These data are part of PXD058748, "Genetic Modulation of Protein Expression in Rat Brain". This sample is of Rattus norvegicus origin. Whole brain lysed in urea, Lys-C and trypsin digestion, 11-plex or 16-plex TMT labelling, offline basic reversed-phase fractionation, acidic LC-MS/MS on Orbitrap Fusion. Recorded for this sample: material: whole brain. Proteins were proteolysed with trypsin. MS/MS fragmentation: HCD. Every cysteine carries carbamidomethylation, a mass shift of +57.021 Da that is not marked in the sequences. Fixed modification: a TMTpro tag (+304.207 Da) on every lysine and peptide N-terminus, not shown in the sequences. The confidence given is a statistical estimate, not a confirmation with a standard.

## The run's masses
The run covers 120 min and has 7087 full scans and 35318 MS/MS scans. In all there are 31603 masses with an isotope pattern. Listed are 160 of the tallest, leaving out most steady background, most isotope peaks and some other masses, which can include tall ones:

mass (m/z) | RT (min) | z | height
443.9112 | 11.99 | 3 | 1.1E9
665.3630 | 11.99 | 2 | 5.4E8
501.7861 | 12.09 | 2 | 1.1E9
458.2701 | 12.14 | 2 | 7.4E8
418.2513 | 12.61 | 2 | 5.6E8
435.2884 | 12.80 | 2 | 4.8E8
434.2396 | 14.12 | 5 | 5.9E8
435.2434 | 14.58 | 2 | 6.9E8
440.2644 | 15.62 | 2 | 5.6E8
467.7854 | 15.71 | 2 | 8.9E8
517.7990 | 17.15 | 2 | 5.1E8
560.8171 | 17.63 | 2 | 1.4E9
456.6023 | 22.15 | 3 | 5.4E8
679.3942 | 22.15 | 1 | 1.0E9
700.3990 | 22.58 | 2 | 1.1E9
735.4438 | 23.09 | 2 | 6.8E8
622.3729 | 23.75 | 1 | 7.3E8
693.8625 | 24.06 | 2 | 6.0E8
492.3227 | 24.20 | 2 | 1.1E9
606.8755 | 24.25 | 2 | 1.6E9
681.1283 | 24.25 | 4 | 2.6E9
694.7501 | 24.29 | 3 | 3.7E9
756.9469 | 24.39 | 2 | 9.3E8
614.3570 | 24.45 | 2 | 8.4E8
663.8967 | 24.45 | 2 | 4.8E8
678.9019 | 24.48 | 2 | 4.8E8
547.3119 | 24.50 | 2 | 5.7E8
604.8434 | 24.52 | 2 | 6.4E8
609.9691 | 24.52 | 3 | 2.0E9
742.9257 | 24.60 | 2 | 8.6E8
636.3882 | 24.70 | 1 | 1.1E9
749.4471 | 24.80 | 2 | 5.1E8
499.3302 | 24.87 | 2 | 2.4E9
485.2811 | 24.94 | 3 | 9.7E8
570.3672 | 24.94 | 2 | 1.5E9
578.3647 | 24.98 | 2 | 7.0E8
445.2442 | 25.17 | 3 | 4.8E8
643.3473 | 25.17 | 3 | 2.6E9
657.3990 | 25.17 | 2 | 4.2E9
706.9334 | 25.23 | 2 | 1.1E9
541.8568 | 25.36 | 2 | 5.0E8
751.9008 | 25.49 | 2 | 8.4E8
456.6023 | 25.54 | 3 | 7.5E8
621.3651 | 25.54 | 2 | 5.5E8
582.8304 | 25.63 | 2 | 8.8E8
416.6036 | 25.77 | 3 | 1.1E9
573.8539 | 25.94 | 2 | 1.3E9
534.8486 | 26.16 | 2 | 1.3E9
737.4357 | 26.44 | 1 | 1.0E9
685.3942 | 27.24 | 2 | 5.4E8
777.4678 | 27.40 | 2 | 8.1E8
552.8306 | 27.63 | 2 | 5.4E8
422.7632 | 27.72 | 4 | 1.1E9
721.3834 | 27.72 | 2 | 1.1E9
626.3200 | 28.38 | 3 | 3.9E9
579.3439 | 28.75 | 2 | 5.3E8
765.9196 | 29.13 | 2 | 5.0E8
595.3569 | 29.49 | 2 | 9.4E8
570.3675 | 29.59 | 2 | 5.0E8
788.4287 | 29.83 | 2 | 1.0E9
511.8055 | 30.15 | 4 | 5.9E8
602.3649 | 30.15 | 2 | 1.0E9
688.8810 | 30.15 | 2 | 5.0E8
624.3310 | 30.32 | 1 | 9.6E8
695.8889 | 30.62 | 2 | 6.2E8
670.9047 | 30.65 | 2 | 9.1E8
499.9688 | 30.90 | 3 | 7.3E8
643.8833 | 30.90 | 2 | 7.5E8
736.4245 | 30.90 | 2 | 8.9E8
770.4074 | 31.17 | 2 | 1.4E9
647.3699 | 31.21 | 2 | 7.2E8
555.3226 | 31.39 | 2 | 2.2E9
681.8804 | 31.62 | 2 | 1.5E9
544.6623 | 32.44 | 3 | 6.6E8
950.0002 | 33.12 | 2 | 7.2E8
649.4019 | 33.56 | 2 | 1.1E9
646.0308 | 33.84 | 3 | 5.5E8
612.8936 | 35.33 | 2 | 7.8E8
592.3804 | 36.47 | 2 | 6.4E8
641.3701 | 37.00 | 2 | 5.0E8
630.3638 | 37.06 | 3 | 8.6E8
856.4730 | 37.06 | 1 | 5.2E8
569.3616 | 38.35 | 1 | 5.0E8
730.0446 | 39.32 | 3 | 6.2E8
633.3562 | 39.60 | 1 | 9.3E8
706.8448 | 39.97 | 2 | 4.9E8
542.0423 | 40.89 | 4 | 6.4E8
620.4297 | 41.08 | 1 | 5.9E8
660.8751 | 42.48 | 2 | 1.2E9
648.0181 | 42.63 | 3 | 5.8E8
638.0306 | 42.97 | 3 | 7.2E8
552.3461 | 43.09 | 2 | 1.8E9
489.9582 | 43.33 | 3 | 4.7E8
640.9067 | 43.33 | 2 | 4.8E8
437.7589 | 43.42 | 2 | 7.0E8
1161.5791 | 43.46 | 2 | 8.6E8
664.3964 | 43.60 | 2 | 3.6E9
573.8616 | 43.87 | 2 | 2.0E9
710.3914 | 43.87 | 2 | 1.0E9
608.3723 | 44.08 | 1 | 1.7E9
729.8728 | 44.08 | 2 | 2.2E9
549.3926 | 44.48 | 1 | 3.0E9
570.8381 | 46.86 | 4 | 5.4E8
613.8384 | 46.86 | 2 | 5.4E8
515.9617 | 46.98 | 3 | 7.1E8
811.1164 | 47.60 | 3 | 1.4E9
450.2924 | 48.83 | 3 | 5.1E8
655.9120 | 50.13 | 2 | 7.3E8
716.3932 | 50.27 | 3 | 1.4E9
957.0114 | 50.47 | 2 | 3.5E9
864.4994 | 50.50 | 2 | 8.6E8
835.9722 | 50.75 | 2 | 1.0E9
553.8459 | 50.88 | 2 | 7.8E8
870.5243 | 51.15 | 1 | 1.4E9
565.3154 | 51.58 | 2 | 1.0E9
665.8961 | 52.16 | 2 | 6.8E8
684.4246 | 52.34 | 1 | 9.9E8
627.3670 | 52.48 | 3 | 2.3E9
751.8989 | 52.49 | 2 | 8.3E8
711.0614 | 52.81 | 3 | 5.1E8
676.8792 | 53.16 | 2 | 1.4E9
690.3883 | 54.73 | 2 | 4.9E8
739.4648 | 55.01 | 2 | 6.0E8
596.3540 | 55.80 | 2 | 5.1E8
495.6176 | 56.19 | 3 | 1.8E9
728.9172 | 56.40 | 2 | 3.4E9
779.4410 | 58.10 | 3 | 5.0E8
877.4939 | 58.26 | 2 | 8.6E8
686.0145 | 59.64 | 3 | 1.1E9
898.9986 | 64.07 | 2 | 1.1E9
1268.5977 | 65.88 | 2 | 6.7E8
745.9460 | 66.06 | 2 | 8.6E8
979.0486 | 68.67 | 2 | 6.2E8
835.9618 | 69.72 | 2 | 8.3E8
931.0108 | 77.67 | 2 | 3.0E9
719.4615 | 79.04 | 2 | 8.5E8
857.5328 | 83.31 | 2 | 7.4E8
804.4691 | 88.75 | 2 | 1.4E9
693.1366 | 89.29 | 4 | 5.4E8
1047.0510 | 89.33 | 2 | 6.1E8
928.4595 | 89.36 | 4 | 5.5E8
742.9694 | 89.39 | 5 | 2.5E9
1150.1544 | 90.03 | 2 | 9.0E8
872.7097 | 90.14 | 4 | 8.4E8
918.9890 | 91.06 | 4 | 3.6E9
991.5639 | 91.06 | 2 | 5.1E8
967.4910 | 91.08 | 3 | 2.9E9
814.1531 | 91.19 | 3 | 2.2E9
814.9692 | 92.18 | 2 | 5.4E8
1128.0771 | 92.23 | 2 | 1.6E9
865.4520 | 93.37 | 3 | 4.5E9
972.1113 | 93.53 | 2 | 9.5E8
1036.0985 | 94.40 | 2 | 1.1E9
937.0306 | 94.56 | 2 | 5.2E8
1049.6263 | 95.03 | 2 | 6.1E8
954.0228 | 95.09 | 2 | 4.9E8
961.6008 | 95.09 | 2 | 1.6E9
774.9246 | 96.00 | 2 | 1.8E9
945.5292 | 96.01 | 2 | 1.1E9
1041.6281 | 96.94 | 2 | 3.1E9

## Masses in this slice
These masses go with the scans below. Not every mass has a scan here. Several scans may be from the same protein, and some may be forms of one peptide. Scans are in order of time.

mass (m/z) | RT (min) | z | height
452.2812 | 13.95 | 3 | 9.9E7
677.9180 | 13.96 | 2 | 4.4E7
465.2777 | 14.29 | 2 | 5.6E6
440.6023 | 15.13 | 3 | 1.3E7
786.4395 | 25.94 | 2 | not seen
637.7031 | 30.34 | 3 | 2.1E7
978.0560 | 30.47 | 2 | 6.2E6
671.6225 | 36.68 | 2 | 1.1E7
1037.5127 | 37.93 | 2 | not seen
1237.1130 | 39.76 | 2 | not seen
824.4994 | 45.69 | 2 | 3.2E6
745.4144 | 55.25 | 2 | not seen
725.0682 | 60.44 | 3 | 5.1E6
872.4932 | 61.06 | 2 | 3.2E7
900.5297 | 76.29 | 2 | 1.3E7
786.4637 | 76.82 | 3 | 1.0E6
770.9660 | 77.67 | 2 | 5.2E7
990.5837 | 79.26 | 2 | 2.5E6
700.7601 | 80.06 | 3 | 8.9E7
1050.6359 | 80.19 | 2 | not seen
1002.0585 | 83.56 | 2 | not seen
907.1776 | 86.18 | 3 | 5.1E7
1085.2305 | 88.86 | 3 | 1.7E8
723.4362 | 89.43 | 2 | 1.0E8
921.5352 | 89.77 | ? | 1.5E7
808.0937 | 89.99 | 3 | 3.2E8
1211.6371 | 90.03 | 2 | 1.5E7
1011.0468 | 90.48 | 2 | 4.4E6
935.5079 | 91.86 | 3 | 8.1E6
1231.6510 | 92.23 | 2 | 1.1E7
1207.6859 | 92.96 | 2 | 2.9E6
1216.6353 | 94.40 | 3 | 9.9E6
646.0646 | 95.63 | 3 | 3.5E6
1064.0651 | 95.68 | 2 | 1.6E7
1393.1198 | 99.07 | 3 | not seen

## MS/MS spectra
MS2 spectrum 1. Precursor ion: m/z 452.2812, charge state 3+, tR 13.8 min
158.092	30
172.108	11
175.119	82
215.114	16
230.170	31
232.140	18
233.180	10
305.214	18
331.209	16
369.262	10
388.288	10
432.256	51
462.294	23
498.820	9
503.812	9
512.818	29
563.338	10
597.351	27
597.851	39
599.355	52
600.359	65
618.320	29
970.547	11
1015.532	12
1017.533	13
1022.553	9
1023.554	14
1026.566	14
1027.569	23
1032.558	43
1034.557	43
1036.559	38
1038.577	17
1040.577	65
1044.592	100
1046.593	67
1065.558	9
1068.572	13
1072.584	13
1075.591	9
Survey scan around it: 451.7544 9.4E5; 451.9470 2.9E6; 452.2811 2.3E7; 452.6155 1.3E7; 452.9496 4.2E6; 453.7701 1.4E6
Shortlist:
- KGETVGR (very likely, 85%)
Protein: Microtubule-associated protein 1A (Map1a, P34926)
Peak identities: [(158.092, "y1-NH3"), (175.119, "y1"), (215.114, "y2-NH3"), (232.140, "y2"), (305.214, "whole tag"), (331.209, "y3"), (369.262, "b1++"), (432.256, "y4"), (462.294, "b3++"), (503.812, "b4-H2O++"), (512.818, "b4++"), (618.320, "y6")]

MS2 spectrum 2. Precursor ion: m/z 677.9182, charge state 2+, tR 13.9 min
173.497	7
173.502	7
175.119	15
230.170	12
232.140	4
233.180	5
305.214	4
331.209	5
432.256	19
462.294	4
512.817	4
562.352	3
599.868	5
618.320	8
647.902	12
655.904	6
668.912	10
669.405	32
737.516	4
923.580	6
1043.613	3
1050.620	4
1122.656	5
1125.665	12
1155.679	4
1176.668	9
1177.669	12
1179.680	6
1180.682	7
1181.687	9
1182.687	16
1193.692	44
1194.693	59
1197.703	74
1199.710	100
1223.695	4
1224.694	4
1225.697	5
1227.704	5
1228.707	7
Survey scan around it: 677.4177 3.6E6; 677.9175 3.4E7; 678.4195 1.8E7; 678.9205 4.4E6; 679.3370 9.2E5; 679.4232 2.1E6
Same neutral mass as scan 1, in a different charge state and at about the same time. Shared peaks include that scan's b4++, y1, y2, y3, y4 and y6.
Shortlist:
- KGETVGR (likely, 70%)
Protein: Microtubule-associated protein 1A (Map1a, P34926), if the peptide is right
Peak identities: [(175.119, "y1"), (232.140, "y2"), (305.214, "whole tag"), (331.209, "y3"), (432.256, "y4"), (512.817, "b4++"), (562.352, "b5++"), (618.320, "y6"), (668.912, "precursor-H2O++"), (669.405, "precursor-NH3++"), (737.516, "b1"), (923.580, "b3")]

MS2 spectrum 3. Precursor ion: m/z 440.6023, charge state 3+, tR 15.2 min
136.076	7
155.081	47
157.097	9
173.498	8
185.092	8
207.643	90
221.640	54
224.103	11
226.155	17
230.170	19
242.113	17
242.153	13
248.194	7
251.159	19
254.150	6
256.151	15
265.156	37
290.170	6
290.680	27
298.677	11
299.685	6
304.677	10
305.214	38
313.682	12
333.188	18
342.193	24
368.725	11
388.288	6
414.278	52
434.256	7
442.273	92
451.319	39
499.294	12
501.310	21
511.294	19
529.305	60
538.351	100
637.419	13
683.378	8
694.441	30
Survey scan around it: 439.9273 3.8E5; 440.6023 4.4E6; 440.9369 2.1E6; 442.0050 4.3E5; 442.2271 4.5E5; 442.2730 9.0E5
Shortlist:
- HSPGVSK (near certain, 99%)
Protein: Microtubule-associated protein 1A (Map1a, P34926)
Peak identities: [(155.081, "PG internal"), (157.097, "GV internal"), (185.092, "SP internal"), (221.640, "b1++"), (224.103, "SPG-H2O internal"), (242.113, "SPG internal"), (254.150, "PGV internal"), (256.151, "b2-H2O++"), (265.156, "b2++"), (304.677, "b3-H2O++"), (305.214, "whole tag"), (313.682, "b3++"), (333.188, "b4-H2O++"), (342.193, "b4++"), (414.278, "a1"), (442.273, "b1"), (451.319, "y1"), (501.310, "a2"), (511.294, "b2-H2O"), (529.305, "b2"), (538.351, "y2"), (637.419, "y3"), (683.378, "b4"), (694.441, "y4")]

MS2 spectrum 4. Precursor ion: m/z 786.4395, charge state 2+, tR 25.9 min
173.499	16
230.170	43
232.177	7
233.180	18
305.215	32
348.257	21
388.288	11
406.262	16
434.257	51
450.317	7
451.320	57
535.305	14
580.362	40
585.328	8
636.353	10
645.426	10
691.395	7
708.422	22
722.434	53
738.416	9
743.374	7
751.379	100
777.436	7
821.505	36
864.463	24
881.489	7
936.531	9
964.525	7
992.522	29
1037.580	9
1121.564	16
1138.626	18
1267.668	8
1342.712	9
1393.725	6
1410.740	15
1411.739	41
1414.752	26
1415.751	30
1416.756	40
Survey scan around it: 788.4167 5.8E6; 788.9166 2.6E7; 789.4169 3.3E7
Shortlist:
- ETTDLQEK (near certain, 99%)
Protein: Biorientation of chromosomes in cell division 1-like 1 (Bod1l1, M0RC54)
Peak identities: [(305.215, "whole tag"), (406.262, "a1"), (434.257, "b1"), (451.320, "y1"), (535.305, "b2"), (580.362, "y2"), (636.353, "b3"), (691.395, "y3-NH3"), (708.422, "y3"), (751.379, "b4"), (777.436, "precursor-H2O++"), (821.505, "y4"), (864.463, "b5"), (936.531, "y5"), (964.525, "a6"), (992.522, "b6"), (1037.580, "y6"), (1121.564, "b7"), (1138.626, "y7")]

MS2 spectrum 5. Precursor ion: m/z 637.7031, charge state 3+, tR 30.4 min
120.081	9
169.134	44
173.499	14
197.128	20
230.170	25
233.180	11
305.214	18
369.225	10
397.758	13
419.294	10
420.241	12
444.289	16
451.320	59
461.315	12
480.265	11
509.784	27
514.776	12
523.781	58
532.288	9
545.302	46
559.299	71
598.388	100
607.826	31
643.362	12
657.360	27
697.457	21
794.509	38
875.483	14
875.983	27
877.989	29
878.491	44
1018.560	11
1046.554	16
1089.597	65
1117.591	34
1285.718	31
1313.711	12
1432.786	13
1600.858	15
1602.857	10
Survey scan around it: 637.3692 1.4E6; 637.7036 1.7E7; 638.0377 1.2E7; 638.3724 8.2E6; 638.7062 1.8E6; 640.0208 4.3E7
Shortlist:
- RPESQGSAPVFK (near certain, 99%)
Protein: Myosin light chain kinase, smooth muscle (Mylk, D3ZFU9)
Peak identities: [(120.081, "imm F"), (169.134, "PV-CO internal"), (197.128, "PV internal"), (305.214, "whole tag"), (397.758, "y4++"), (451.320, "y1"), (461.315, "b1"), (480.265, "b6++"), (514.776, "b7-H2O++"), (523.781, "b7++"), (559.299, "b8++"), (598.388, "y2"), (607.826, "b9++"), (657.360, "b10++"), (697.457, "y3"), (794.509, "y4"), (1018.560, "a7"), (1046.554, "b7"), (1089.597, "a8"), (1117.591, "b8"), (1285.718, "a10"), (1313.711, "b10"), (1432.786, "y11-H2O")]

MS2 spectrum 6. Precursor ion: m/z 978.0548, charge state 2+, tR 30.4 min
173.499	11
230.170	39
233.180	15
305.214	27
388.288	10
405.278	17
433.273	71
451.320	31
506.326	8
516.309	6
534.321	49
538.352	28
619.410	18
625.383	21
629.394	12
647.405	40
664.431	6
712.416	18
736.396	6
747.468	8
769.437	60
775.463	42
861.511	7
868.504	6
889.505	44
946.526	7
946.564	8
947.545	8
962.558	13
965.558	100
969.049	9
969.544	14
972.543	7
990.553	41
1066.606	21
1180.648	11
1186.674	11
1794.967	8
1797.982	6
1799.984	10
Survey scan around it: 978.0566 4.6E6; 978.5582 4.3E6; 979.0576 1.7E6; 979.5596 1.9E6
Shortlist:
- QTLQNTPVGSSSK (near certain, 99%)
Protein: Protein transport protein sec16 (Sec16a, A0A8I5ZTA3)
Peak identities: [(305.214, "whole tag"), (405.278, "a1"), (433.273, "b1"), (451.320, "y1"), (506.326, "a2"), (516.309, "b2-H2O"), (534.321, "b2"), (538.352, "y2"), (619.410, "a3"), (625.383, "y3"), (629.394, "b3-H2O"), (647.405, "b3"), (712.416, "y4"), (747.468, "a4"), (769.437, "y5"), (775.463, "b4"), (861.511, "a5"), (868.504, "y6"), (889.505, "b5"), (947.545, "y7-H2O"), (962.558, "a6"), (965.558, "y7"), (969.049, "precursor-H2O++"), (969.544, "precursor-NH3++"), (972.543, "b6-H2O"), (990.553, "b6"), (1066.606, "y8"), (1180.648, "y9"), (1186.674, "b8")]

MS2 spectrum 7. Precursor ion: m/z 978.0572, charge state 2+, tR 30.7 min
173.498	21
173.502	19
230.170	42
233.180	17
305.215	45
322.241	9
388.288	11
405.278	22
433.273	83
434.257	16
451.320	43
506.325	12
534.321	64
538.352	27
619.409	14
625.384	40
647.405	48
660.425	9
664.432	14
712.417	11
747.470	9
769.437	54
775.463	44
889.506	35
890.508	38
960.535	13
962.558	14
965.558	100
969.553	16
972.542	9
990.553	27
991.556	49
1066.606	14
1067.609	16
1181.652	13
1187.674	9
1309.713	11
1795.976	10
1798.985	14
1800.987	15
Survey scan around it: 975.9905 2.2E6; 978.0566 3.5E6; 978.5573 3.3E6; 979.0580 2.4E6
The same precursor as scan 6 and at about the same time. Shared peaks include that scan's b6, y1, y2, y3, y4, y5, y7 and y8.
Shortlist:
- QTLQNTPVGSSSK (near certain, 99%)
Protein: Protein transport protein sec16 (Sec16a, A0A8I5ZTA3)
Peak identities: [(305.215, "whole tag"), (405.278, "a1"), (433.273, "b1"), (451.320, "y1"), (506.325, "a2"), (534.321, "b2"), (538.352, "y2"), (619.409, "a3"), (625.384, "y3"), (647.405, "b3"), (712.417, "y4"), (747.470, "a4"), (769.437, "y5"), (775.463, "b4"), (889.506, "b5"), (890.508, "b5 13C"), (962.558, "a6"), (965.558, "y7"), (972.542, "b6-H2O"), (990.553, "b6"), (1066.606, "y8"), (1067.609, "y8 13C")]

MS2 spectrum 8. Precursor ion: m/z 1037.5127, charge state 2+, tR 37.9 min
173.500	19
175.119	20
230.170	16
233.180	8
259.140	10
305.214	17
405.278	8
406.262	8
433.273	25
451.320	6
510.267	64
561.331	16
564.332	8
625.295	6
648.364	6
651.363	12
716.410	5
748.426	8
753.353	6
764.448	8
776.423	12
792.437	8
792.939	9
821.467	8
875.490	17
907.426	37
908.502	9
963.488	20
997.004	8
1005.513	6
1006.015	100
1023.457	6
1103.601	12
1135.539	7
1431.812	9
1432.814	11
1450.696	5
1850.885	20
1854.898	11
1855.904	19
Shortlist:
- QQSQVLDAM(+15.99)QDSFTR (near certain, 99%)
Protein: Clusterin (Clu, P05371)
Peak identities: [(175.119, "y1"), (259.140, "y2-NH3"), (305.214, "whole tag"), (405.278, "a1"), (433.273, "b1"), (510.267, "y4"), (561.331, "b2"), (625.295, "y5"), (648.364, "b3"), (748.426, "a4"), (753.353, "y6"), (776.423, "b4"), (875.490, "b5"), (907.426, "y8-CH4SO"), (1005.513, "precursor-CH4SO++"), (1103.601, "b7"), (1135.539, "y10-CH4SO")]

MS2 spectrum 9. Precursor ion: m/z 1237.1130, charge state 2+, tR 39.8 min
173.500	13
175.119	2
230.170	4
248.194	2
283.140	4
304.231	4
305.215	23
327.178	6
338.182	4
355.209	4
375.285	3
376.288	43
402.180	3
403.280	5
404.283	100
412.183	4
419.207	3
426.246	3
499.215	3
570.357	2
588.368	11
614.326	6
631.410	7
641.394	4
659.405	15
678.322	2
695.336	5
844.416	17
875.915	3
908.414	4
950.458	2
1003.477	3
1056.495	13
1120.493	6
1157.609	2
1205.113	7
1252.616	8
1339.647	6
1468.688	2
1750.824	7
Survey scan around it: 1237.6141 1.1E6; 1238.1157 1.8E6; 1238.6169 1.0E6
Shortlist:
- VPSAPGQESPVPDTESTAPM(+15.99)R (very likely, 90%)
Protein: Microtubule-associated protein 1A (Map1a, P34926)
Peak identities: [(175.119, "y1"), (283.140, "PGQ internal"), (305.215, "whole tag"), (355.209, "y3-CH4SO"), (376.288, "a1"), (402.180, "y3-NH3"), (404.283, "b1"), (412.183, "PGQE internal"), (419.207, "y3"), (426.246, "y4-CH4SO"), (499.215, "PGQES internal"), (570.357, "b3-H2O"), (588.368, "b3"), (614.326, "y6-CH4SO"), (631.410, "a4"), (641.394, "b4-H2O"), (659.405, "b4"), (678.322, "y6"), (844.416, "y8-CH4SO"), (908.414, "y8"), (1056.495, "y10-CH4SO"), (1120.493, "y10"), (1157.609, "b9"), (1205.113, "precursor-CH4SO++"), (1252.616, "y12-CH4SO"), (1339.647, "y13-CH4SO"), (1468.688, "y14-CH4SO"), (1750.824, "y17-CH4SO")]

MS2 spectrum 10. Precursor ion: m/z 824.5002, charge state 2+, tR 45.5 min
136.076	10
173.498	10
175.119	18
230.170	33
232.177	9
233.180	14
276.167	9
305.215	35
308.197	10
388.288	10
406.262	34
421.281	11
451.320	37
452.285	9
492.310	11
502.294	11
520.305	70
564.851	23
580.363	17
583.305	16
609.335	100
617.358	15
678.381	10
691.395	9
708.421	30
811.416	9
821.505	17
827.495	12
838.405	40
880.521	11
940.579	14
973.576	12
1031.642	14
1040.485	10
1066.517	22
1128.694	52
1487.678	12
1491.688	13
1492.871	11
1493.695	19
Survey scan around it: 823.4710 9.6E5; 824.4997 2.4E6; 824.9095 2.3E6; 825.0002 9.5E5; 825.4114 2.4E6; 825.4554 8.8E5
Shortlist:
- TNPPLIQEK (near certain, 99%)
Protein: Eukaryotic translation initiation factor 4 gamma 2 (Eif4g2, A0ABZ3NNC4)
Peak identities: [(305.215, "whole tag"), (308.197, "PPL internal"), (406.262, "b1"), (421.281, "PPLI internal"), (451.320, "y1"), (452.285, "PLIQ internal"), (492.310, "a2"), (502.294, "b2-H2O"), (520.305, "b2"), (564.851, "y7++"), (580.363, "y2"), (617.358, "b3"), (678.381, "PPLIQE internal"), (691.395, "y3-NH3"), (708.421, "y3"), (821.505, "y4"), (827.495, "b5"), (940.579, "b6"), (1031.642, "y6"), (1128.694, "y7")]

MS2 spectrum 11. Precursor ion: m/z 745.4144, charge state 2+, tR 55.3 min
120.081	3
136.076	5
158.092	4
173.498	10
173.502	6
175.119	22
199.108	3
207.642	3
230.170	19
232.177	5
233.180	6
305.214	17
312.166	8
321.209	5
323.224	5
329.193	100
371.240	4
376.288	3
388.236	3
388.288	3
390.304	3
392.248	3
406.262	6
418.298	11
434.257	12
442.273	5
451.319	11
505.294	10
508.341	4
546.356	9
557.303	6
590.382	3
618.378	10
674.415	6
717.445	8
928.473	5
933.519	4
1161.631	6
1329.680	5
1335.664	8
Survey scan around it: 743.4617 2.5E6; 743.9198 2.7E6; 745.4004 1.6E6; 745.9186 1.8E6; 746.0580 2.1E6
Shortlist:
- EAIVTDLDPGR (near certain, 99%)
Protein: Tenascin XB (Tnxb, A0A8I6AJ44)
Peak identities: [(158.092, "y1-NH3"), (175.119, "y1"), (305.214, "whole tag"), (312.166, "y3-NH3"), (329.193, "y3"), (406.262, "a1"), (434.257, "b1"), (505.294, "b2"), (557.303, "y5"), (590.382, "a3"), (618.378, "b3"), (717.445, "b4"), (933.519, "b6"), (1161.631, "b8")]

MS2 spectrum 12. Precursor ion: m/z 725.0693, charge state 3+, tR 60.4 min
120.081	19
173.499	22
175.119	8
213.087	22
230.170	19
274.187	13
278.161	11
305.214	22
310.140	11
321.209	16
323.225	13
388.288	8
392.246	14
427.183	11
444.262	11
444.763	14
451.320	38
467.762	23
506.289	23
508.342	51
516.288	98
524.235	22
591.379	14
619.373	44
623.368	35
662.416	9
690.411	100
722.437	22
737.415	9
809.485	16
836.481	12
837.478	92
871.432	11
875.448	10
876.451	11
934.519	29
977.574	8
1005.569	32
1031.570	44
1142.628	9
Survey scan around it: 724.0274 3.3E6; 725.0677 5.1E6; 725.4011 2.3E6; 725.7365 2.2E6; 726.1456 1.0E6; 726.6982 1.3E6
Shortlist:
- SNLAFPAHPPDVDGK (near certain, 99%)
Protein: NHS-like 1 (Nhsl1, A0A8I6ASC1)
Peak identities: [(120.081, "imm F"), (213.087, "PD internal"), (305.214, "whole tag"), (310.140, "PPD internal"), (392.246, "b1"), (427.183, "PDVD internal"), (451.320, "y1"), (467.762, "y6++"), (506.289, "b2"), (508.342, "y2"), (516.288, "y7++"), (524.235, "PPDVD internal"), (591.379, "a3"), (619.373, "b3"), (623.368, "y3"), (662.416, "a4"), (690.411, "b4"), (722.437, "y4"), (809.485, "a5"), (837.478, "b5"), (977.574, "a7"), (1005.569, "b7"), (1031.570, "y7"), (1142.628, "b8")]

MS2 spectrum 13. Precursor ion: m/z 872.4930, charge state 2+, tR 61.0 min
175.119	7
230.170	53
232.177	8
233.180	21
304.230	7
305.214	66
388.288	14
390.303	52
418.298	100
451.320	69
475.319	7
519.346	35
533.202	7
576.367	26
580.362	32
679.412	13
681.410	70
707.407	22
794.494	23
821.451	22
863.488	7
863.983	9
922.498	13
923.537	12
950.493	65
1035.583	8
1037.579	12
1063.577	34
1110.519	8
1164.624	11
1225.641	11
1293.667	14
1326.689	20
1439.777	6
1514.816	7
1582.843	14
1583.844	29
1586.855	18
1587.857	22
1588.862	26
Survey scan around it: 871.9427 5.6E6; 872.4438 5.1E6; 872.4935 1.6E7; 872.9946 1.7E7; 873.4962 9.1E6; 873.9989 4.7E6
Shortlist:
- LTGMNEITEK (near certain, 99%)
Protein: AP-3 complex subunit beta (Ap3b2, A0ABK0LE23)
Peak identities: [(305.214, "whole tag"), (390.303, "a1"), (418.298, "b1"), (451.320, "y1"), (519.346, "b2"), (576.367, "b3"), (580.362, "y2"), (679.412, "a4"), (681.410, "y3"), (707.407, "b4"), (794.494, "y4"), (821.451, "b5"), (863.488, "precursor-H2O++"), (863.983, "precursor-NH3++"), (922.498, "a6"), (923.537, "y5"), (950.493, "b6"), (1035.583, "a7"), (1037.579, "y6"), (1063.577, "b7"), (1164.624, "b8"), (1225.641, "y8"), (1293.667, "b9"), (1326.689, "y9")]

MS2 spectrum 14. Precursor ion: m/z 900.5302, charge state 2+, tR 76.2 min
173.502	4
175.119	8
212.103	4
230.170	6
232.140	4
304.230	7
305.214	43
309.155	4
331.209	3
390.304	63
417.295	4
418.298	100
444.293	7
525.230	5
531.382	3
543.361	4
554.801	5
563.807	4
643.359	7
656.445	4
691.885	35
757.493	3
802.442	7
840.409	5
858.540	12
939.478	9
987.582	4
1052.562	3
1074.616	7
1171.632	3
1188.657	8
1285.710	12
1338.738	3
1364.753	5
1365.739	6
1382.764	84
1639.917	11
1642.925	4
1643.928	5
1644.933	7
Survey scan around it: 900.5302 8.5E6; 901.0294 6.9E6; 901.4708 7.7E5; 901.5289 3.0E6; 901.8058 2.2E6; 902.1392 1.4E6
Shortlist:
- IPPNSETTLVLVGR (near certain, 99%)
Protein: Band 3 anion transport protein (Slc4a1, P23562)
Peak identities: [(175.119, "y1"), (212.103, "PN internal"), (232.140, "y2"), (305.214, "whole tag"), (309.155, "PPN internal"), (331.209, "y3"), (390.304, "a1"), (418.298, "b1"), (444.293, "y4"), (525.230, "PPNSE internal"), (543.361, "y5"), (643.359, "y12++"), (656.445, "y6"), (691.885, "y13++"), (757.493, "y7"), (858.540, "y8"), (987.582, "y9"), (1074.616, "y10"), (1171.632, "y11-NH3"), (1188.657, "y11"), (1285.710, "y12"), (1364.753, "y13-H2O"), (1365.739, "y13-NH3"), (1382.764, "y13")]

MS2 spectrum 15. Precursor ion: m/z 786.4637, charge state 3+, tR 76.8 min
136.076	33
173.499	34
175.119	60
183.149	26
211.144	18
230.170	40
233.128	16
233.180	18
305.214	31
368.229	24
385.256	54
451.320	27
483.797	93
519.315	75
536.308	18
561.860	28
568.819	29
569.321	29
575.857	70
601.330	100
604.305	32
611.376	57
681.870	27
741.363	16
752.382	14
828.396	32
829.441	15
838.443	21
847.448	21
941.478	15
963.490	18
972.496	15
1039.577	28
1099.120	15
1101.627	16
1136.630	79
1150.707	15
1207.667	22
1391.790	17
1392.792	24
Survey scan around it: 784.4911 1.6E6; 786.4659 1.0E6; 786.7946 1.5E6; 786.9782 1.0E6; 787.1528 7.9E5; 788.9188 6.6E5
Shortlist:
- KNDALAPPLLDSEPLR (near certain, 99%)
Protein: Alpha-1,6-mannosyl-glycoprotein 2-beta-N-acetylglucosaminyltransferase (Mgat2, Q09326)
Peak identities: [(175.119, "y1"), (183.149, "PL-CO internal"), (211.144, "PL internal"), (305.214, "whole tag"), (368.229, "y3-NH3"), (385.256, "y3"), (483.797, "b3++"), (519.315, "b4++"), (536.308, "PPLLD internal"), (568.819, "y10++"), (569.321, "y10++ 13C"), (575.857, "b5++"), (601.330, "y5"), (611.376, "b6++"), (829.441, "y7"), (1039.577, "y9"), (1136.630, "y10"), (1150.707, "b5"), (1207.667, "y11"), (1391.790, "y13"), (1392.792, "y13 13C")]

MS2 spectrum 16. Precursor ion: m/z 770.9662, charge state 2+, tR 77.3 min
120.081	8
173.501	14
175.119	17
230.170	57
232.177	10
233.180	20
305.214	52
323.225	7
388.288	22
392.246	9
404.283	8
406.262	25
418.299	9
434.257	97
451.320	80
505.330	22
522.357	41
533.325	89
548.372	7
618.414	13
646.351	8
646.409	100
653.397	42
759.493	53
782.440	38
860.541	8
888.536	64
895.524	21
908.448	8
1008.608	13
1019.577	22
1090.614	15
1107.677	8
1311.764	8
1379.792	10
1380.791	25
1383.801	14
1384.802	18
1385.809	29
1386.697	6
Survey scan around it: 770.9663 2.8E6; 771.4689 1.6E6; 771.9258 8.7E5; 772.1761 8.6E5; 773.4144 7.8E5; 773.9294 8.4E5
Shortlist:
- EVLIEMAK (near certain, 99%)
Protein: S-methyl-5'-thioadenosine phosphorylase (Mtap, Q7TP15)
Peak identities: [(305.214, "whole tag"), (406.262, "a1"), (434.257, "b1"), (451.320, "y1"), (505.330, "a2"), (522.357, "y2"), (533.325, "b2"), (618.414, "a3"), (646.409, "b3"), (653.397, "y3"), (759.493, "b4"), (782.440, "y4"), (860.541, "a5"), (888.536, "b5"), (895.524, "y5"), (1008.608, "y6"), (1019.577, "b6"), (1090.614, "b7"), (1107.677, "y7")]

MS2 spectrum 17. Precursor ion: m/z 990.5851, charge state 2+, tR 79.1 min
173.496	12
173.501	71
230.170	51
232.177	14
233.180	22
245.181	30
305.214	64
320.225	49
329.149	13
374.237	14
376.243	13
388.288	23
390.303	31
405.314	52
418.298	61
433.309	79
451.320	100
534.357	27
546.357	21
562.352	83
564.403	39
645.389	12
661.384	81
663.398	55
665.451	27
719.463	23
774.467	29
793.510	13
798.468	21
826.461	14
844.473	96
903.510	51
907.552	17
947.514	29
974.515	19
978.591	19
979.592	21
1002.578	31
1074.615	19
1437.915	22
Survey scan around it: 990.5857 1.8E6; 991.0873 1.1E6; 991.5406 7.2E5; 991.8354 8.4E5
Shortlist:
- LQDLEVANQTLK (near certain, 99%)
Protein: Autophagy-related protein 16-1 (Atg16l1, A0A0G2K9U6)
Peak identities: [(305.214, "whole tag"), (390.303, "a1"), (418.298, "b1"), (433.309, "y1-H2O"), (451.320, "y1"), (546.357, "b2"), (564.403, "y2"), (661.384, "b3"), (665.451, "y3"), (774.467, "b4"), (793.510, "y4"), (903.510, "b5"), (907.552, "y5"), (978.591, "y6"), (979.592, "y6 13C"), (1002.578, "b6")]

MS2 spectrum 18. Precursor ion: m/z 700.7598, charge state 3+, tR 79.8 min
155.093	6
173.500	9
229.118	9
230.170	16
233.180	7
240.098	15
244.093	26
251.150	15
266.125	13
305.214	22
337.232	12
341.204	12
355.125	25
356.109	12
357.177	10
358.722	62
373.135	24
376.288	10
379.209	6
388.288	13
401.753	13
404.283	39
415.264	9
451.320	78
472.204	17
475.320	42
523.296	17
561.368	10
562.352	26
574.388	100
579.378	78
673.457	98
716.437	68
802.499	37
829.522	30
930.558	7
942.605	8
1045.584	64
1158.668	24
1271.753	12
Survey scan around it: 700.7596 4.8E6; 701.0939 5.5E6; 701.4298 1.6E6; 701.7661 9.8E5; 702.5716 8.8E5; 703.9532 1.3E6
Shortlist:
- VAVVEQDLIIHQK (near certain, 99%)
Protein: Microtubule-associated protein 1A (Map1a, P34926)
Peak identities: [(229.118, "VE internal"), (244.093, "QD internal"), (251.150, "IH internal"), (266.125, "HQ internal"), (305.214, "whole tag"), (355.125, "EQD-H2O internal"), (357.177, "VEQ internal"), (358.722, "y3++"), (373.135, "EQD internal"), (376.288, "a1"), (379.209, "IHQ internal"), (404.283, "b1"), (415.264, "y4++"), (451.320, "y1"), (472.204, "VEQD internal"), (475.320, "b2"), (561.368, "y2-H2O"), (562.352, "y2-NH3"), (574.388, "b3"), (579.378, "y2"), (673.457, "b4"), (716.437, "y3"), (802.499, "b5"), (829.522, "y4"), (930.558, "b6"), (942.605, "y5"), (1045.584, "b7"), (1158.668, "b8"), (1271.753, "b9")]

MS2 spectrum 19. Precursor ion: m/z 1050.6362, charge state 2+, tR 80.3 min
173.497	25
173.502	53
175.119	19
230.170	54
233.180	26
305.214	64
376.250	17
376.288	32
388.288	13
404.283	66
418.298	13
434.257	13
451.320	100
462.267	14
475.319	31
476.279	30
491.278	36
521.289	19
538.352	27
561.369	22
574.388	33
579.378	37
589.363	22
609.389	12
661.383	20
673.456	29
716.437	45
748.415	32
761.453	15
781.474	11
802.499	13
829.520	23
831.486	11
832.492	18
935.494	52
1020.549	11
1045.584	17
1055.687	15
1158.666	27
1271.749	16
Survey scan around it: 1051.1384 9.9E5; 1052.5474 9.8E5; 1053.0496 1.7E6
Same neutral mass as scan 18, at another charge and at about the same time. Recurring here: that scan's b5, b7, b8, b9, y1, y2, y3 and y4.
Shortlist:
- VAVVEQDLIIHQK (near certain, 99%)
Protein: Microtubule-associated protein 1A (Map1a, P34926)
Peak identities: [(305.214, "whole tag"), (376.288, "a1"), (404.283, "b1"), (451.320, "y1"), (475.319, "b2"), (561.369, "y2-H2O"), (574.388, "b3"), (579.378, "y2"), (673.456, "b4"), (716.437, "y3"), (761.453, "b11++"), (802.499, "b5"), (829.520, "y4"), (1045.584, "b7"), (1055.687, "y6"), (1158.666, "b8"), (1271.749, "b9")]

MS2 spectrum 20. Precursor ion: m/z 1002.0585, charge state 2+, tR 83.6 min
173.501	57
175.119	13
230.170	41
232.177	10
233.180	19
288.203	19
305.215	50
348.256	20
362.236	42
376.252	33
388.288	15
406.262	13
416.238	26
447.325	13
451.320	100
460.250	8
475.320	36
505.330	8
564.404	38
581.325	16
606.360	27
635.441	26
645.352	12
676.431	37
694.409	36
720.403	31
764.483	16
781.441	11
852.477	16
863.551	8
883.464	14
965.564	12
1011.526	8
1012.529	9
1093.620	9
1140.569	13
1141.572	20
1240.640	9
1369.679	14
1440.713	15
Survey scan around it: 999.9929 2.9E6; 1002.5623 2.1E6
Shortlist:
- GIMNYQEVEALK (near certain, 99%)
Protein: Interleukin-1 receptor accessory protein-like 1 (Il1rapl1, P59824)
Peak identities: [(305.215, "whole tag"), (362.236, "b1"), (447.325, "a2"), (451.320, "y1"), (475.320, "b2"), (564.404, "y2"), (606.360, "b3"), (635.441, "y3"), (720.403, "b4"), (764.483, "y4"), (863.551, "y5"), (883.464, "b5"), (1011.526, "b6"), (1012.529, "b6 13C"), (1140.569, "b7")]

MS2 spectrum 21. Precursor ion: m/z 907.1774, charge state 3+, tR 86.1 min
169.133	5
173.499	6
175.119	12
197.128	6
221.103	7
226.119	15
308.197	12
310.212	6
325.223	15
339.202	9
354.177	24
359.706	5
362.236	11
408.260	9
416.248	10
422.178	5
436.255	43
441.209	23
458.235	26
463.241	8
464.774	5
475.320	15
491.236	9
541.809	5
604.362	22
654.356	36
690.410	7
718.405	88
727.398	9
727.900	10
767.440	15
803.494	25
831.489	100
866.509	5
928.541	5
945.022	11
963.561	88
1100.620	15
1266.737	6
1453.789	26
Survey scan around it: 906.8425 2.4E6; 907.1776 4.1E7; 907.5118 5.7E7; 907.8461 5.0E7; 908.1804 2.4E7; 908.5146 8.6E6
Shortlist:
- GLENLPPLQPQQHPVLPVPGER (near certain, 99%)
Protein: Methionine--tRNA ligase, cytoplasmic (Mars1, D3Z941)
Peak identities: [(169.133, "PV-CO internal"), (175.119, "y1"), (197.128, "PV internal"), (226.119, "QP internal"), (308.197, "LPP internal"), (310.212, "PVL internal"), (339.202, "PLQ internal"), (354.177, "QPQ internal"), (362.236, "b1"), (436.255, "PPLQ internal"), (441.209, "y4-NH3"), (458.235, "y4"), (475.320, "b2"), (491.236, "PQQH internal"), (541.809, "y10-H2O++"), (604.362, "b3"), (654.356, "y6"), (690.410, "a4"), (718.405, "b4"), (727.398, "y13++"), (727.900, "y13++ 13C"), (767.440, "y7"), (803.494, "a5"), (831.489, "b5"), (866.509, "y8"), (928.541, "b6"), (945.022, "y17++"), (963.561, "y9"), (1100.620, "y10"), (1266.737, "b9"), (1453.789, "y13")]

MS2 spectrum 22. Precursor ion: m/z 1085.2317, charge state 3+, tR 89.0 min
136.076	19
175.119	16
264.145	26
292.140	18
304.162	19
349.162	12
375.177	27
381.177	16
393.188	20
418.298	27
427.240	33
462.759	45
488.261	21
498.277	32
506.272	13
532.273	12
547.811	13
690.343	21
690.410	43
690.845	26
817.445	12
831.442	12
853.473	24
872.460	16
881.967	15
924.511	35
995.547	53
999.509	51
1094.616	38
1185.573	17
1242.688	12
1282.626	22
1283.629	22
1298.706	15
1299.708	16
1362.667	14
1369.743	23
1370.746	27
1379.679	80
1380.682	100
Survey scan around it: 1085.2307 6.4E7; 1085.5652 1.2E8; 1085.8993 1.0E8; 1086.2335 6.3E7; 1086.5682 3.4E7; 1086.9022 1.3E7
Shortlist:
- LSGQYAAVFGAPGHTLPPGEPALGEVEER (near certain, 99%)
Protein: Microtubule-associated protein 1A (Map1a, P34926)
Peak identities: [(136.076, "imm Y"), (175.119, "y1"), (292.140, "PGH internal"), (304.162, "y2"), (381.177, "PPGE internal"), (393.188, "PGHT internal"), (418.298, "b1"), (506.272, "PGHTL internal"), (532.273, "y4"), (690.343, "y13++"), (690.410, "b4"), (690.845, "y13++ 13C"), (853.473, "b5"), (872.460, "b15-H2O++"), (924.511, "b6"), (995.547, "b7"), (999.509, "y9"), (1094.616, "b8"), (1185.573, "y11"), (1282.626, "y12"), (1283.629, "y12 13C"), (1298.706, "b10"), (1299.708, "b10 13C"), (1369.743, "b11"), (1370.746, "b11 13C"), (1379.679, "y13"), (1380.682, "y13 13C")]

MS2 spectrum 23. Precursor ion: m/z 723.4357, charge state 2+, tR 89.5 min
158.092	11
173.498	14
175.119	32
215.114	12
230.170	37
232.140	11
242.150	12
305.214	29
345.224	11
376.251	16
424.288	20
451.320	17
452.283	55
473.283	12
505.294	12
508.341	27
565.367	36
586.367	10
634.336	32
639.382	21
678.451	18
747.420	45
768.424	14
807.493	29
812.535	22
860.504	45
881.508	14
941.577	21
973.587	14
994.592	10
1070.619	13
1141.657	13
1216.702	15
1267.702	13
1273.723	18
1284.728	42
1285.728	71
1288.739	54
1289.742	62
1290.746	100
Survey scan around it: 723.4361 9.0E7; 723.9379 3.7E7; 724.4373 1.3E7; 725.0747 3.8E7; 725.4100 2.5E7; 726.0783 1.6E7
Shortlist:
- AEELLIQLGR (near certain, 99%)
Protein: Myosin heavy chain 14 (Myh14, A0A8I6A9A3)
Peak identities: [(158.092, "y1-NH3"), (175.119, "y1"), (215.114, "y2-NH3"), (232.140, "y2"), (305.214, "whole tag"), (345.224, "y3"), (376.251, "b1"), (473.283, "y4"), (505.294, "b2"), (586.367, "y5"), (634.336, "b3"), (747.420, "b4"), (812.535, "y7"), (860.504, "b5"), (941.577, "y8"), (973.587, "b6"), (1070.619, "y9")]

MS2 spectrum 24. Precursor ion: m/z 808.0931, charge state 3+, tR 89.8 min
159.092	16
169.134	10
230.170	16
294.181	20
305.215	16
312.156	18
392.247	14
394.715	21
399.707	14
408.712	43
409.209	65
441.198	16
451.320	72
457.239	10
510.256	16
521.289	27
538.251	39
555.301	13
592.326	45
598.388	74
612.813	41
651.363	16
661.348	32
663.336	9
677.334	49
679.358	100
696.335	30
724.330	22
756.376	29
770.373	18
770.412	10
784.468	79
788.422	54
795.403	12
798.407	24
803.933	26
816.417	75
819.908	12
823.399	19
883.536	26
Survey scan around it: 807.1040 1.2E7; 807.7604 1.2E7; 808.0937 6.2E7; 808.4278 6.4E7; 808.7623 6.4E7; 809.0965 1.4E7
Shortlist:
- SEASHPPVDEWVWFK (near certain, 99%)
Protein: Basigin (Bsg, P26453)
Peak identities: [(159.092, "imm W"), (294.181, "PPV internal"), (305.215, "whole tag"), (312.156, "PVD internal"), (392.247, "b1"), (399.707, "b5-H2O++"), (408.712, "b5++"), (409.209, "PPVD internal"), (441.198, "PVDE internal"), (451.320, "y1"), (457.239, "b6++"), (521.289, "b2"), (538.251, "PPVDE internal"), (555.301, "b8++"), (592.326, "b3"), (598.388, "y2"), (612.813, "b9++"), (651.363, "a4"), (661.348, "b4-H2O"), (677.334, "b10++"), (679.358, "b4"), (724.330, "PPVDEW internal"), (770.373, "b11++"), (784.468, "y3"), (788.422, "a5"), (798.407, "b5-H2O"), (803.933, "y10++"), (816.417, "b5"), (819.908, "b12++"), (883.536, "y4")]

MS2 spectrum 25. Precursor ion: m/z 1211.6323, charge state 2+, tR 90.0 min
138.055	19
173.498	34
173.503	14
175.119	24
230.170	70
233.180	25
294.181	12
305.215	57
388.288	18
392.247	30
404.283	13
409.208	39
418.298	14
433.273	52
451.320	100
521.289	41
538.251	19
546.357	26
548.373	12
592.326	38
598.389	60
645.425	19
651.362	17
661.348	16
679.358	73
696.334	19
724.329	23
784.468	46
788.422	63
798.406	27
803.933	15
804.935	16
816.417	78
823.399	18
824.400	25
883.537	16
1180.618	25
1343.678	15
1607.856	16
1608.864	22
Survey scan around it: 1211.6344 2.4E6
Same neutral mass as scan 24, in a different charge state and at about the same time. Shared peaks include scan 24's b3, b4, b5, y1, y2, y3, y4 and y10++.
Shortlist:
- SEASHPPVDEWVWFK (near certain, 99%)
Protein: Basigin (Bsg, P26453)
Peak identities: [(294.181, "PPV internal"), (305.215, "whole tag"), (392.247, "b1"), (409.208, "PPVD internal"), (451.320, "y1"), (521.289, "b2"), (538.251, "PPVDE internal"), (592.326, "b3"), (598.389, "y2"), (651.362, "a4"), (661.348, "b4-H2O"), (679.358, "b4"), (724.329, "PPVDEW internal"), (784.468, "y3"), (788.422, "a5"), (798.406, "b5-H2O"), (803.933, "y10++"), (816.417, "b5"), (883.537, "y4")]

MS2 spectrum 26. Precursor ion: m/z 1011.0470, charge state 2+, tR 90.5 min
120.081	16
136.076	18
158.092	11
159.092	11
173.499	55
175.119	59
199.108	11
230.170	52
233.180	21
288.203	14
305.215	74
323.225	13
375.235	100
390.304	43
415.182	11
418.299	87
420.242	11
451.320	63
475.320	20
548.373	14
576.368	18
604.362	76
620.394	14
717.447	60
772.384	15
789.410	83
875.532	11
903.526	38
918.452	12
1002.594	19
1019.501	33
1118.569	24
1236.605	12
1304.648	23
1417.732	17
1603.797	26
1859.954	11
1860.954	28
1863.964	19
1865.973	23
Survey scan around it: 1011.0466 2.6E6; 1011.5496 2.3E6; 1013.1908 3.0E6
Shortlist:
- LGELWVTEPTTDSLR (near certain, 99%)
Protein: Tenascin XB (Tnxb, A0A8I6AJ44)
Peak identities: [(158.092, "y1-NH3"), (159.092, "imm W"), (175.119, "y1"), (199.108, "PT internal"), (288.203, "y2"), (305.215, "whole tag"), (375.235, "y3"), (390.304, "a1"), (415.182, "PTTD internal"), (418.299, "b1"), (475.320, "b2"), (576.368, "a3"), (604.362, "b3"), (717.447, "b4"), (772.384, "y7-NH3"), (789.410, "y7"), (875.532, "a5"), (903.526, "b5"), (918.452, "y8"), (1002.594, "b6"), (1019.501, "y9"), (1118.569, "y10"), (1304.648, "y11"), (1417.732, "y12"), (1603.797, "y14")]

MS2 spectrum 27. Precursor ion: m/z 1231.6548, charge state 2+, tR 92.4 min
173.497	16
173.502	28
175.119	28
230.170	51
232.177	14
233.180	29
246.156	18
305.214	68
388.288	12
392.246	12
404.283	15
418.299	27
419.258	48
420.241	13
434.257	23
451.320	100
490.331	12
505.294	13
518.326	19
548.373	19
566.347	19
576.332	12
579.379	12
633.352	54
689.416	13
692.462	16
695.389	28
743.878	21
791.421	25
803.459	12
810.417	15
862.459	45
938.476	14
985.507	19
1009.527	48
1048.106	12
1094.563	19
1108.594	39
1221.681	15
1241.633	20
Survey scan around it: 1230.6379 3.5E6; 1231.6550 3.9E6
Shortlist:
- NVDGTAFVIFGVQDEDK (near certain, 99%)
Protein: Complement C3 (C3, P01026)
Peak identities: [(305.214, "whole tag"), (419.258, "b1"), (451.320, "y1"), (490.331, "a2"), (518.326, "b2"), (566.347, "y2"), (633.352, "b3"), (695.389, "y3"), (791.421, "b5"), (810.417, "y4"), (862.459, "b6"), (938.476, "y5"), (1009.527, "b7"), (1094.563, "y7"), (1108.594, "b8"), (1221.681, "b9"), (1241.633, "y8")]

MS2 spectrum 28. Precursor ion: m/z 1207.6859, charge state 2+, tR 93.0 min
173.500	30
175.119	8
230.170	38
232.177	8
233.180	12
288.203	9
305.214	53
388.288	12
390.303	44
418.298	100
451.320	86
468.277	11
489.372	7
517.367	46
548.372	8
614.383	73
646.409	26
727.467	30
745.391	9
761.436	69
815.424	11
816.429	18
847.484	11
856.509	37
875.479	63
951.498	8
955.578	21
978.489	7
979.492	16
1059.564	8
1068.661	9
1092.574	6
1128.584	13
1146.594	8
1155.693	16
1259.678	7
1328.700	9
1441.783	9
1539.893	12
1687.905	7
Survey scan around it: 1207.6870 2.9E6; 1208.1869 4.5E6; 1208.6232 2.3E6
Shortlist:
- LVEDNPSSLSLVEIYK (near certain, 99%)
Protein: Transformation/transcription domain-associated protein (Trrap, A0ABK0M266)
Peak identities: [(305.214, "whole tag"), (390.303, "a1"), (418.298, "b1"), (451.320, "y1"), (489.372, "a2"), (517.367, "b2"), (614.383, "y2"), (646.409, "b3"), (727.467, "y3"), (761.436, "b4"), (847.484, "a5"), (856.509, "y4"), (875.479, "b5"), (955.578, "y5"), (1059.564, "b7"), (1068.661, "y6"), (1128.584, "b8-H2O"), (1146.594, "b8"), (1155.693, "y7"), (1259.678, "b9"), (1328.700, "b10-H2O"), (1441.783, "b11-H2O"), (1539.893, "y11"), (1687.905, "b13")]

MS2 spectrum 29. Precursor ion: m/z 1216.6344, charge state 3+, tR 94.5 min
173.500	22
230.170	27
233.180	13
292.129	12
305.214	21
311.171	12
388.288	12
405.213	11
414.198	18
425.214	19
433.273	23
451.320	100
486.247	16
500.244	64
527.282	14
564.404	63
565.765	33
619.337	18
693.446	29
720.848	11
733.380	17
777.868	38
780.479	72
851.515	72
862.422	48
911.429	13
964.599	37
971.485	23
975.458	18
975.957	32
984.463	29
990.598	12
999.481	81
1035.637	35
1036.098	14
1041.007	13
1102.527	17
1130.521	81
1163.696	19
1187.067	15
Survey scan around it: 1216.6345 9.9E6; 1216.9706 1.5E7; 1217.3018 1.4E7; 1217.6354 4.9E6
Shortlist:
- QGENEHMPVNNPSTQIYQLQALASELK (near certain, 99%)
Protein: Rho guanine nucleotide exchange factor 33 (Arhgef33, A0ABK0L5X8)
Peak identities: [(292.129, "YQ internal"), (305.214, "whole tag"), (311.171, "PVN internal"), (405.213, "QIY internal"), (414.198, "PSTQ internal"), (425.214, "PVNN internal"), (433.273, "b1"), (451.320, "y1"), (500.244, "b6++"), (527.282, "PSTQI internal"), (564.404, "y2"), (565.765, "b7++"), (619.337, "b3"), (693.446, "y3"), (720.848, "b10++"), (733.380, "b4"), (777.868, "b11++"), (780.479, "y4"), (851.515, "y5"), (862.422, "b5"), (911.429, "b14-H2O++"), (964.599, "y6"), (971.485, "a6"), (975.458, "b15-H2O++"), (975.957, "b15-NH3++"), (984.463, "b15++"), (999.481, "b6"), (1035.637, "y7"), (1041.007, "b16++"), (1102.527, "a7"), (1130.521, "b7"), (1163.696, "y8")]

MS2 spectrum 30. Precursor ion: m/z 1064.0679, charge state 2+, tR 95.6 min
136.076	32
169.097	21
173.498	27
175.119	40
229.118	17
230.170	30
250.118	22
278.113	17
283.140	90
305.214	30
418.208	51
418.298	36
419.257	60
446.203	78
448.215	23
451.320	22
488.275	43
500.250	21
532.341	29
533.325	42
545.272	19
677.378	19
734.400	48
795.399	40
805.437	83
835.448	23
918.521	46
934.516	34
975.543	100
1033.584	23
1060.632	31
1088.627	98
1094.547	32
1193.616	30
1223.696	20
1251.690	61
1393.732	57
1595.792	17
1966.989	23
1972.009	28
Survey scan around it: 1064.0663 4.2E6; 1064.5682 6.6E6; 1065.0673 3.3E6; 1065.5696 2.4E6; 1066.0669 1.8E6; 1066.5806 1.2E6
Shortlist:
- NLSDTVVGLESFIGSER (near certain, 99%)
Protein: Elongator complex protein 4 (Elp4, F1M086)
Peak identities: [(175.119, "y1"), (305.214, "whole tag"), (419.257, "b1"), (448.215, "y4"), (532.341, "b2"), (734.400, "b4"), (795.399, "y7"), (835.448, "b5"), (934.516, "b6"), (1033.584, "b7"), (1094.547, "y10"), (1193.616, "y11"), (1393.732, "y13"), (1595.792, "y15")]

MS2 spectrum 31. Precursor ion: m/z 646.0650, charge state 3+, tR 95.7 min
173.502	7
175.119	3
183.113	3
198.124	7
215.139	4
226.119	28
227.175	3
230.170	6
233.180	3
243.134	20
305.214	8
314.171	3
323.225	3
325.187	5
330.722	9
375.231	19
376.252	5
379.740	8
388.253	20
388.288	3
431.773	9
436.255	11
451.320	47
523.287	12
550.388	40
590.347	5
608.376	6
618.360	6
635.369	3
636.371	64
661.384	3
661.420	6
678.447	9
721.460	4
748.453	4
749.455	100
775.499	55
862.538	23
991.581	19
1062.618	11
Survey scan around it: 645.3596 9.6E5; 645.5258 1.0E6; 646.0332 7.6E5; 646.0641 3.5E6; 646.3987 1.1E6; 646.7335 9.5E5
Shortlist:
- MSLILEAVPQVK (near certain, 99%)
Protein: GMP reductase 1 (Gmpr, Q9Z244)
Peak identities: [(198.124, "PQ-CO internal"), (215.139, "LE-CO internal"), (226.119, "PQ internal"), (227.175, "LI internal"), (243.134, "LE internal"), (305.214, "whole tag"), (314.171, "LEA internal"), (325.187, "VPQ internal"), (379.740, "y4-NH3++"), (388.253, "y4++"), (436.255, "b1"), (451.320, "y1"), (523.287, "b2"), (550.388, "y2"), (608.376, "a3"), (618.360, "b3-H2O"), (636.371, "b3"), (661.420, "y3-NH3"), (678.447, "y3"), (721.460, "a4"), (749.455, "b4"), (775.499, "y4"), (862.538, "b5"), (991.581, "b6"), (1062.618, "b7")]

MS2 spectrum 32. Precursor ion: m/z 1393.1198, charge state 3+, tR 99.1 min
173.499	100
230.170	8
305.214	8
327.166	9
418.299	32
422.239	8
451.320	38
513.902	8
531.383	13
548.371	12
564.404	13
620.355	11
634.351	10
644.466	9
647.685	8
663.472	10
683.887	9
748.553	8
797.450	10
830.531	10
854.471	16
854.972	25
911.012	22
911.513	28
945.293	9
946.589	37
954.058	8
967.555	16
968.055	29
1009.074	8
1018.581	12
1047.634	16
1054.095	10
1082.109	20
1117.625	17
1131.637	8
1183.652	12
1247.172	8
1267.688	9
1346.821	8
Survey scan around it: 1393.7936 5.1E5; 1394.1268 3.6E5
Shortlist:
- LLLADENGHVGGINLLTAGAMAGVPAASLVTPADVIK (near certain, 99%)
Protein: Electrogenic aspartate/glutamate antiporter SLC25A12, mitochondrial (Slc25a12, F1LX07)
Peak identities: [(305.214, "whole tag"), (327.166, "PAAS internal"), (418.299, "b1"), (451.320, "y1"), (531.383, "b2"), (564.404, "y2"), (634.351, "b9++"), (644.466, "b3"), (663.472, "y3"), (683.887, "b10++"), (797.450, "b13++"), (830.531, "b5"), (854.471, "b14++"), (854.972, "b14++ 13C"), (911.012, "b15++"), (911.513, "b15++ 13C"), (946.589, "y6"), (967.555, "b16++"), (968.055, "b16++ 13C"), (1009.074, "b17-H2O++"), (1047.634, "y7"), (1082.109, "b19++"), (1117.625, "b20++"), (1247.172, "b23++"), (1267.688, "b9"), (1346.821, "y10")]

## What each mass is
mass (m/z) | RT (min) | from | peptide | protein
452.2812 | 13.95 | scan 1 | KGETVGR | Map1a
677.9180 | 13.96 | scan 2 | KGETVGR (uncertain) | Map1a, if the peptide is right
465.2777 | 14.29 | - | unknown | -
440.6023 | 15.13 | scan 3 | HSPGVSK | Map1a
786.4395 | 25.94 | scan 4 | ETTDLQEK | Bod1l1
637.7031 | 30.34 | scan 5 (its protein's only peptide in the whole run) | RPESQGSAPVFK | Mylk (rests on one peptide)
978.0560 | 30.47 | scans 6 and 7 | QTLQNTPVGSSSK | Sec16a
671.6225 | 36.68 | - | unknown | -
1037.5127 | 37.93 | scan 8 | QQSQVLDAM(+15.99)QDSFTR | Clu
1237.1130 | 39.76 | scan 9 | VPSAPGQESPVPDTESTAPM(+15.99)R | Map1a
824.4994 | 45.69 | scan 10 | TNPPLIQEK | Eif4g2
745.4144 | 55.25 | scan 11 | EAIVTDLDPGR | Tnxb
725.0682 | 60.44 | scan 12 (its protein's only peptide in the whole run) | SNLAFPAHPPDVDGK | Nhsl1 (rests on one peptide)
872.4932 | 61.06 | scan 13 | LTGMNEITEK | Ap3b2
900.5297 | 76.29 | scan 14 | IPPNSETTLVLVGR | Slc4a1
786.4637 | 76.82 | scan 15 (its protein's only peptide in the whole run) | KNDALAPPLLDSEPLR | Mgat2 (rests on one peptide)
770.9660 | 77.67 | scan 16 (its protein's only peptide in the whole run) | EVLIEMAK | Mtap (rests on one peptide)
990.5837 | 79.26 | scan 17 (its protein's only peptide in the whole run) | LQDLEVANQTLK | Atg16l1 (rests on one peptide)
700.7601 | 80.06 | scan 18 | VAVVEQDLIIHQK | Map1a
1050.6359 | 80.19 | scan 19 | VAVVEQDLIIHQK | Map1a
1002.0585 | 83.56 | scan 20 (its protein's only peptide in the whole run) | GIMNYQEVEALK | Il1rapl1 (rests on one peptide)
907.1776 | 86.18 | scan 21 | GLENLPPLQPQQHPVLPVPGER | Mars1
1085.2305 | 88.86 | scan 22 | LSGQYAAVFGAPGHTLPPGEPALGEVEER | Map1a
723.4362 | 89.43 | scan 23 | AEELLIQLGR | Myh14
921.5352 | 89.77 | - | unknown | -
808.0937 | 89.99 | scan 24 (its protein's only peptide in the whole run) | SEASHPPVDEWVWFK | Bsg (rests on one peptide)
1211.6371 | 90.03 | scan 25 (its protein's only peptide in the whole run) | SEASHPPVDEWVWFK | Bsg (rests on one peptide)
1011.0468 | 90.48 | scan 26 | LGELWVTEPTTDSLR | Tnxb
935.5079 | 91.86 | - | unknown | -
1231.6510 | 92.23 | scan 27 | NVDGTAFVIFGVQDEDK | C3
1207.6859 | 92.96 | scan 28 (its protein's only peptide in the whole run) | LVEDNPSSLSLVEIYK | Trrap (rests on one peptide)
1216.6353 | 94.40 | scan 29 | QGENEHMPVNNPSTQIYQLQALASELK | Arhgef33
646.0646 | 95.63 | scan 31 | MSLILEAVPQVK | Gmpr
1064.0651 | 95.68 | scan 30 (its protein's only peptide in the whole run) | NLSDTVVGLESFIGSER | Elp4 (rests on one peptide)
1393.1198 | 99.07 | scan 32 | LLLADENGHVGGINLLTAGAMAGVPAASLVTPADVIK | Slc25a12

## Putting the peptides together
- Scans 1, 3, 9, 18, 19 and 22: 5 peptides of Microtubule-associated protein 1A (Map1a, P34926). These scans cover residues 922-928, 949-977, 1028-1034, 1346-1358 and 1776-1796 of its 2774 residues. Scan 2 may belong here too.
- Scans 11 and 26: 2 peptides of Tenascin XB (Tnxb, A0A8I6AJ44). These scans cover residues 2014-2028 and 2929-2939 of its 4433 residues.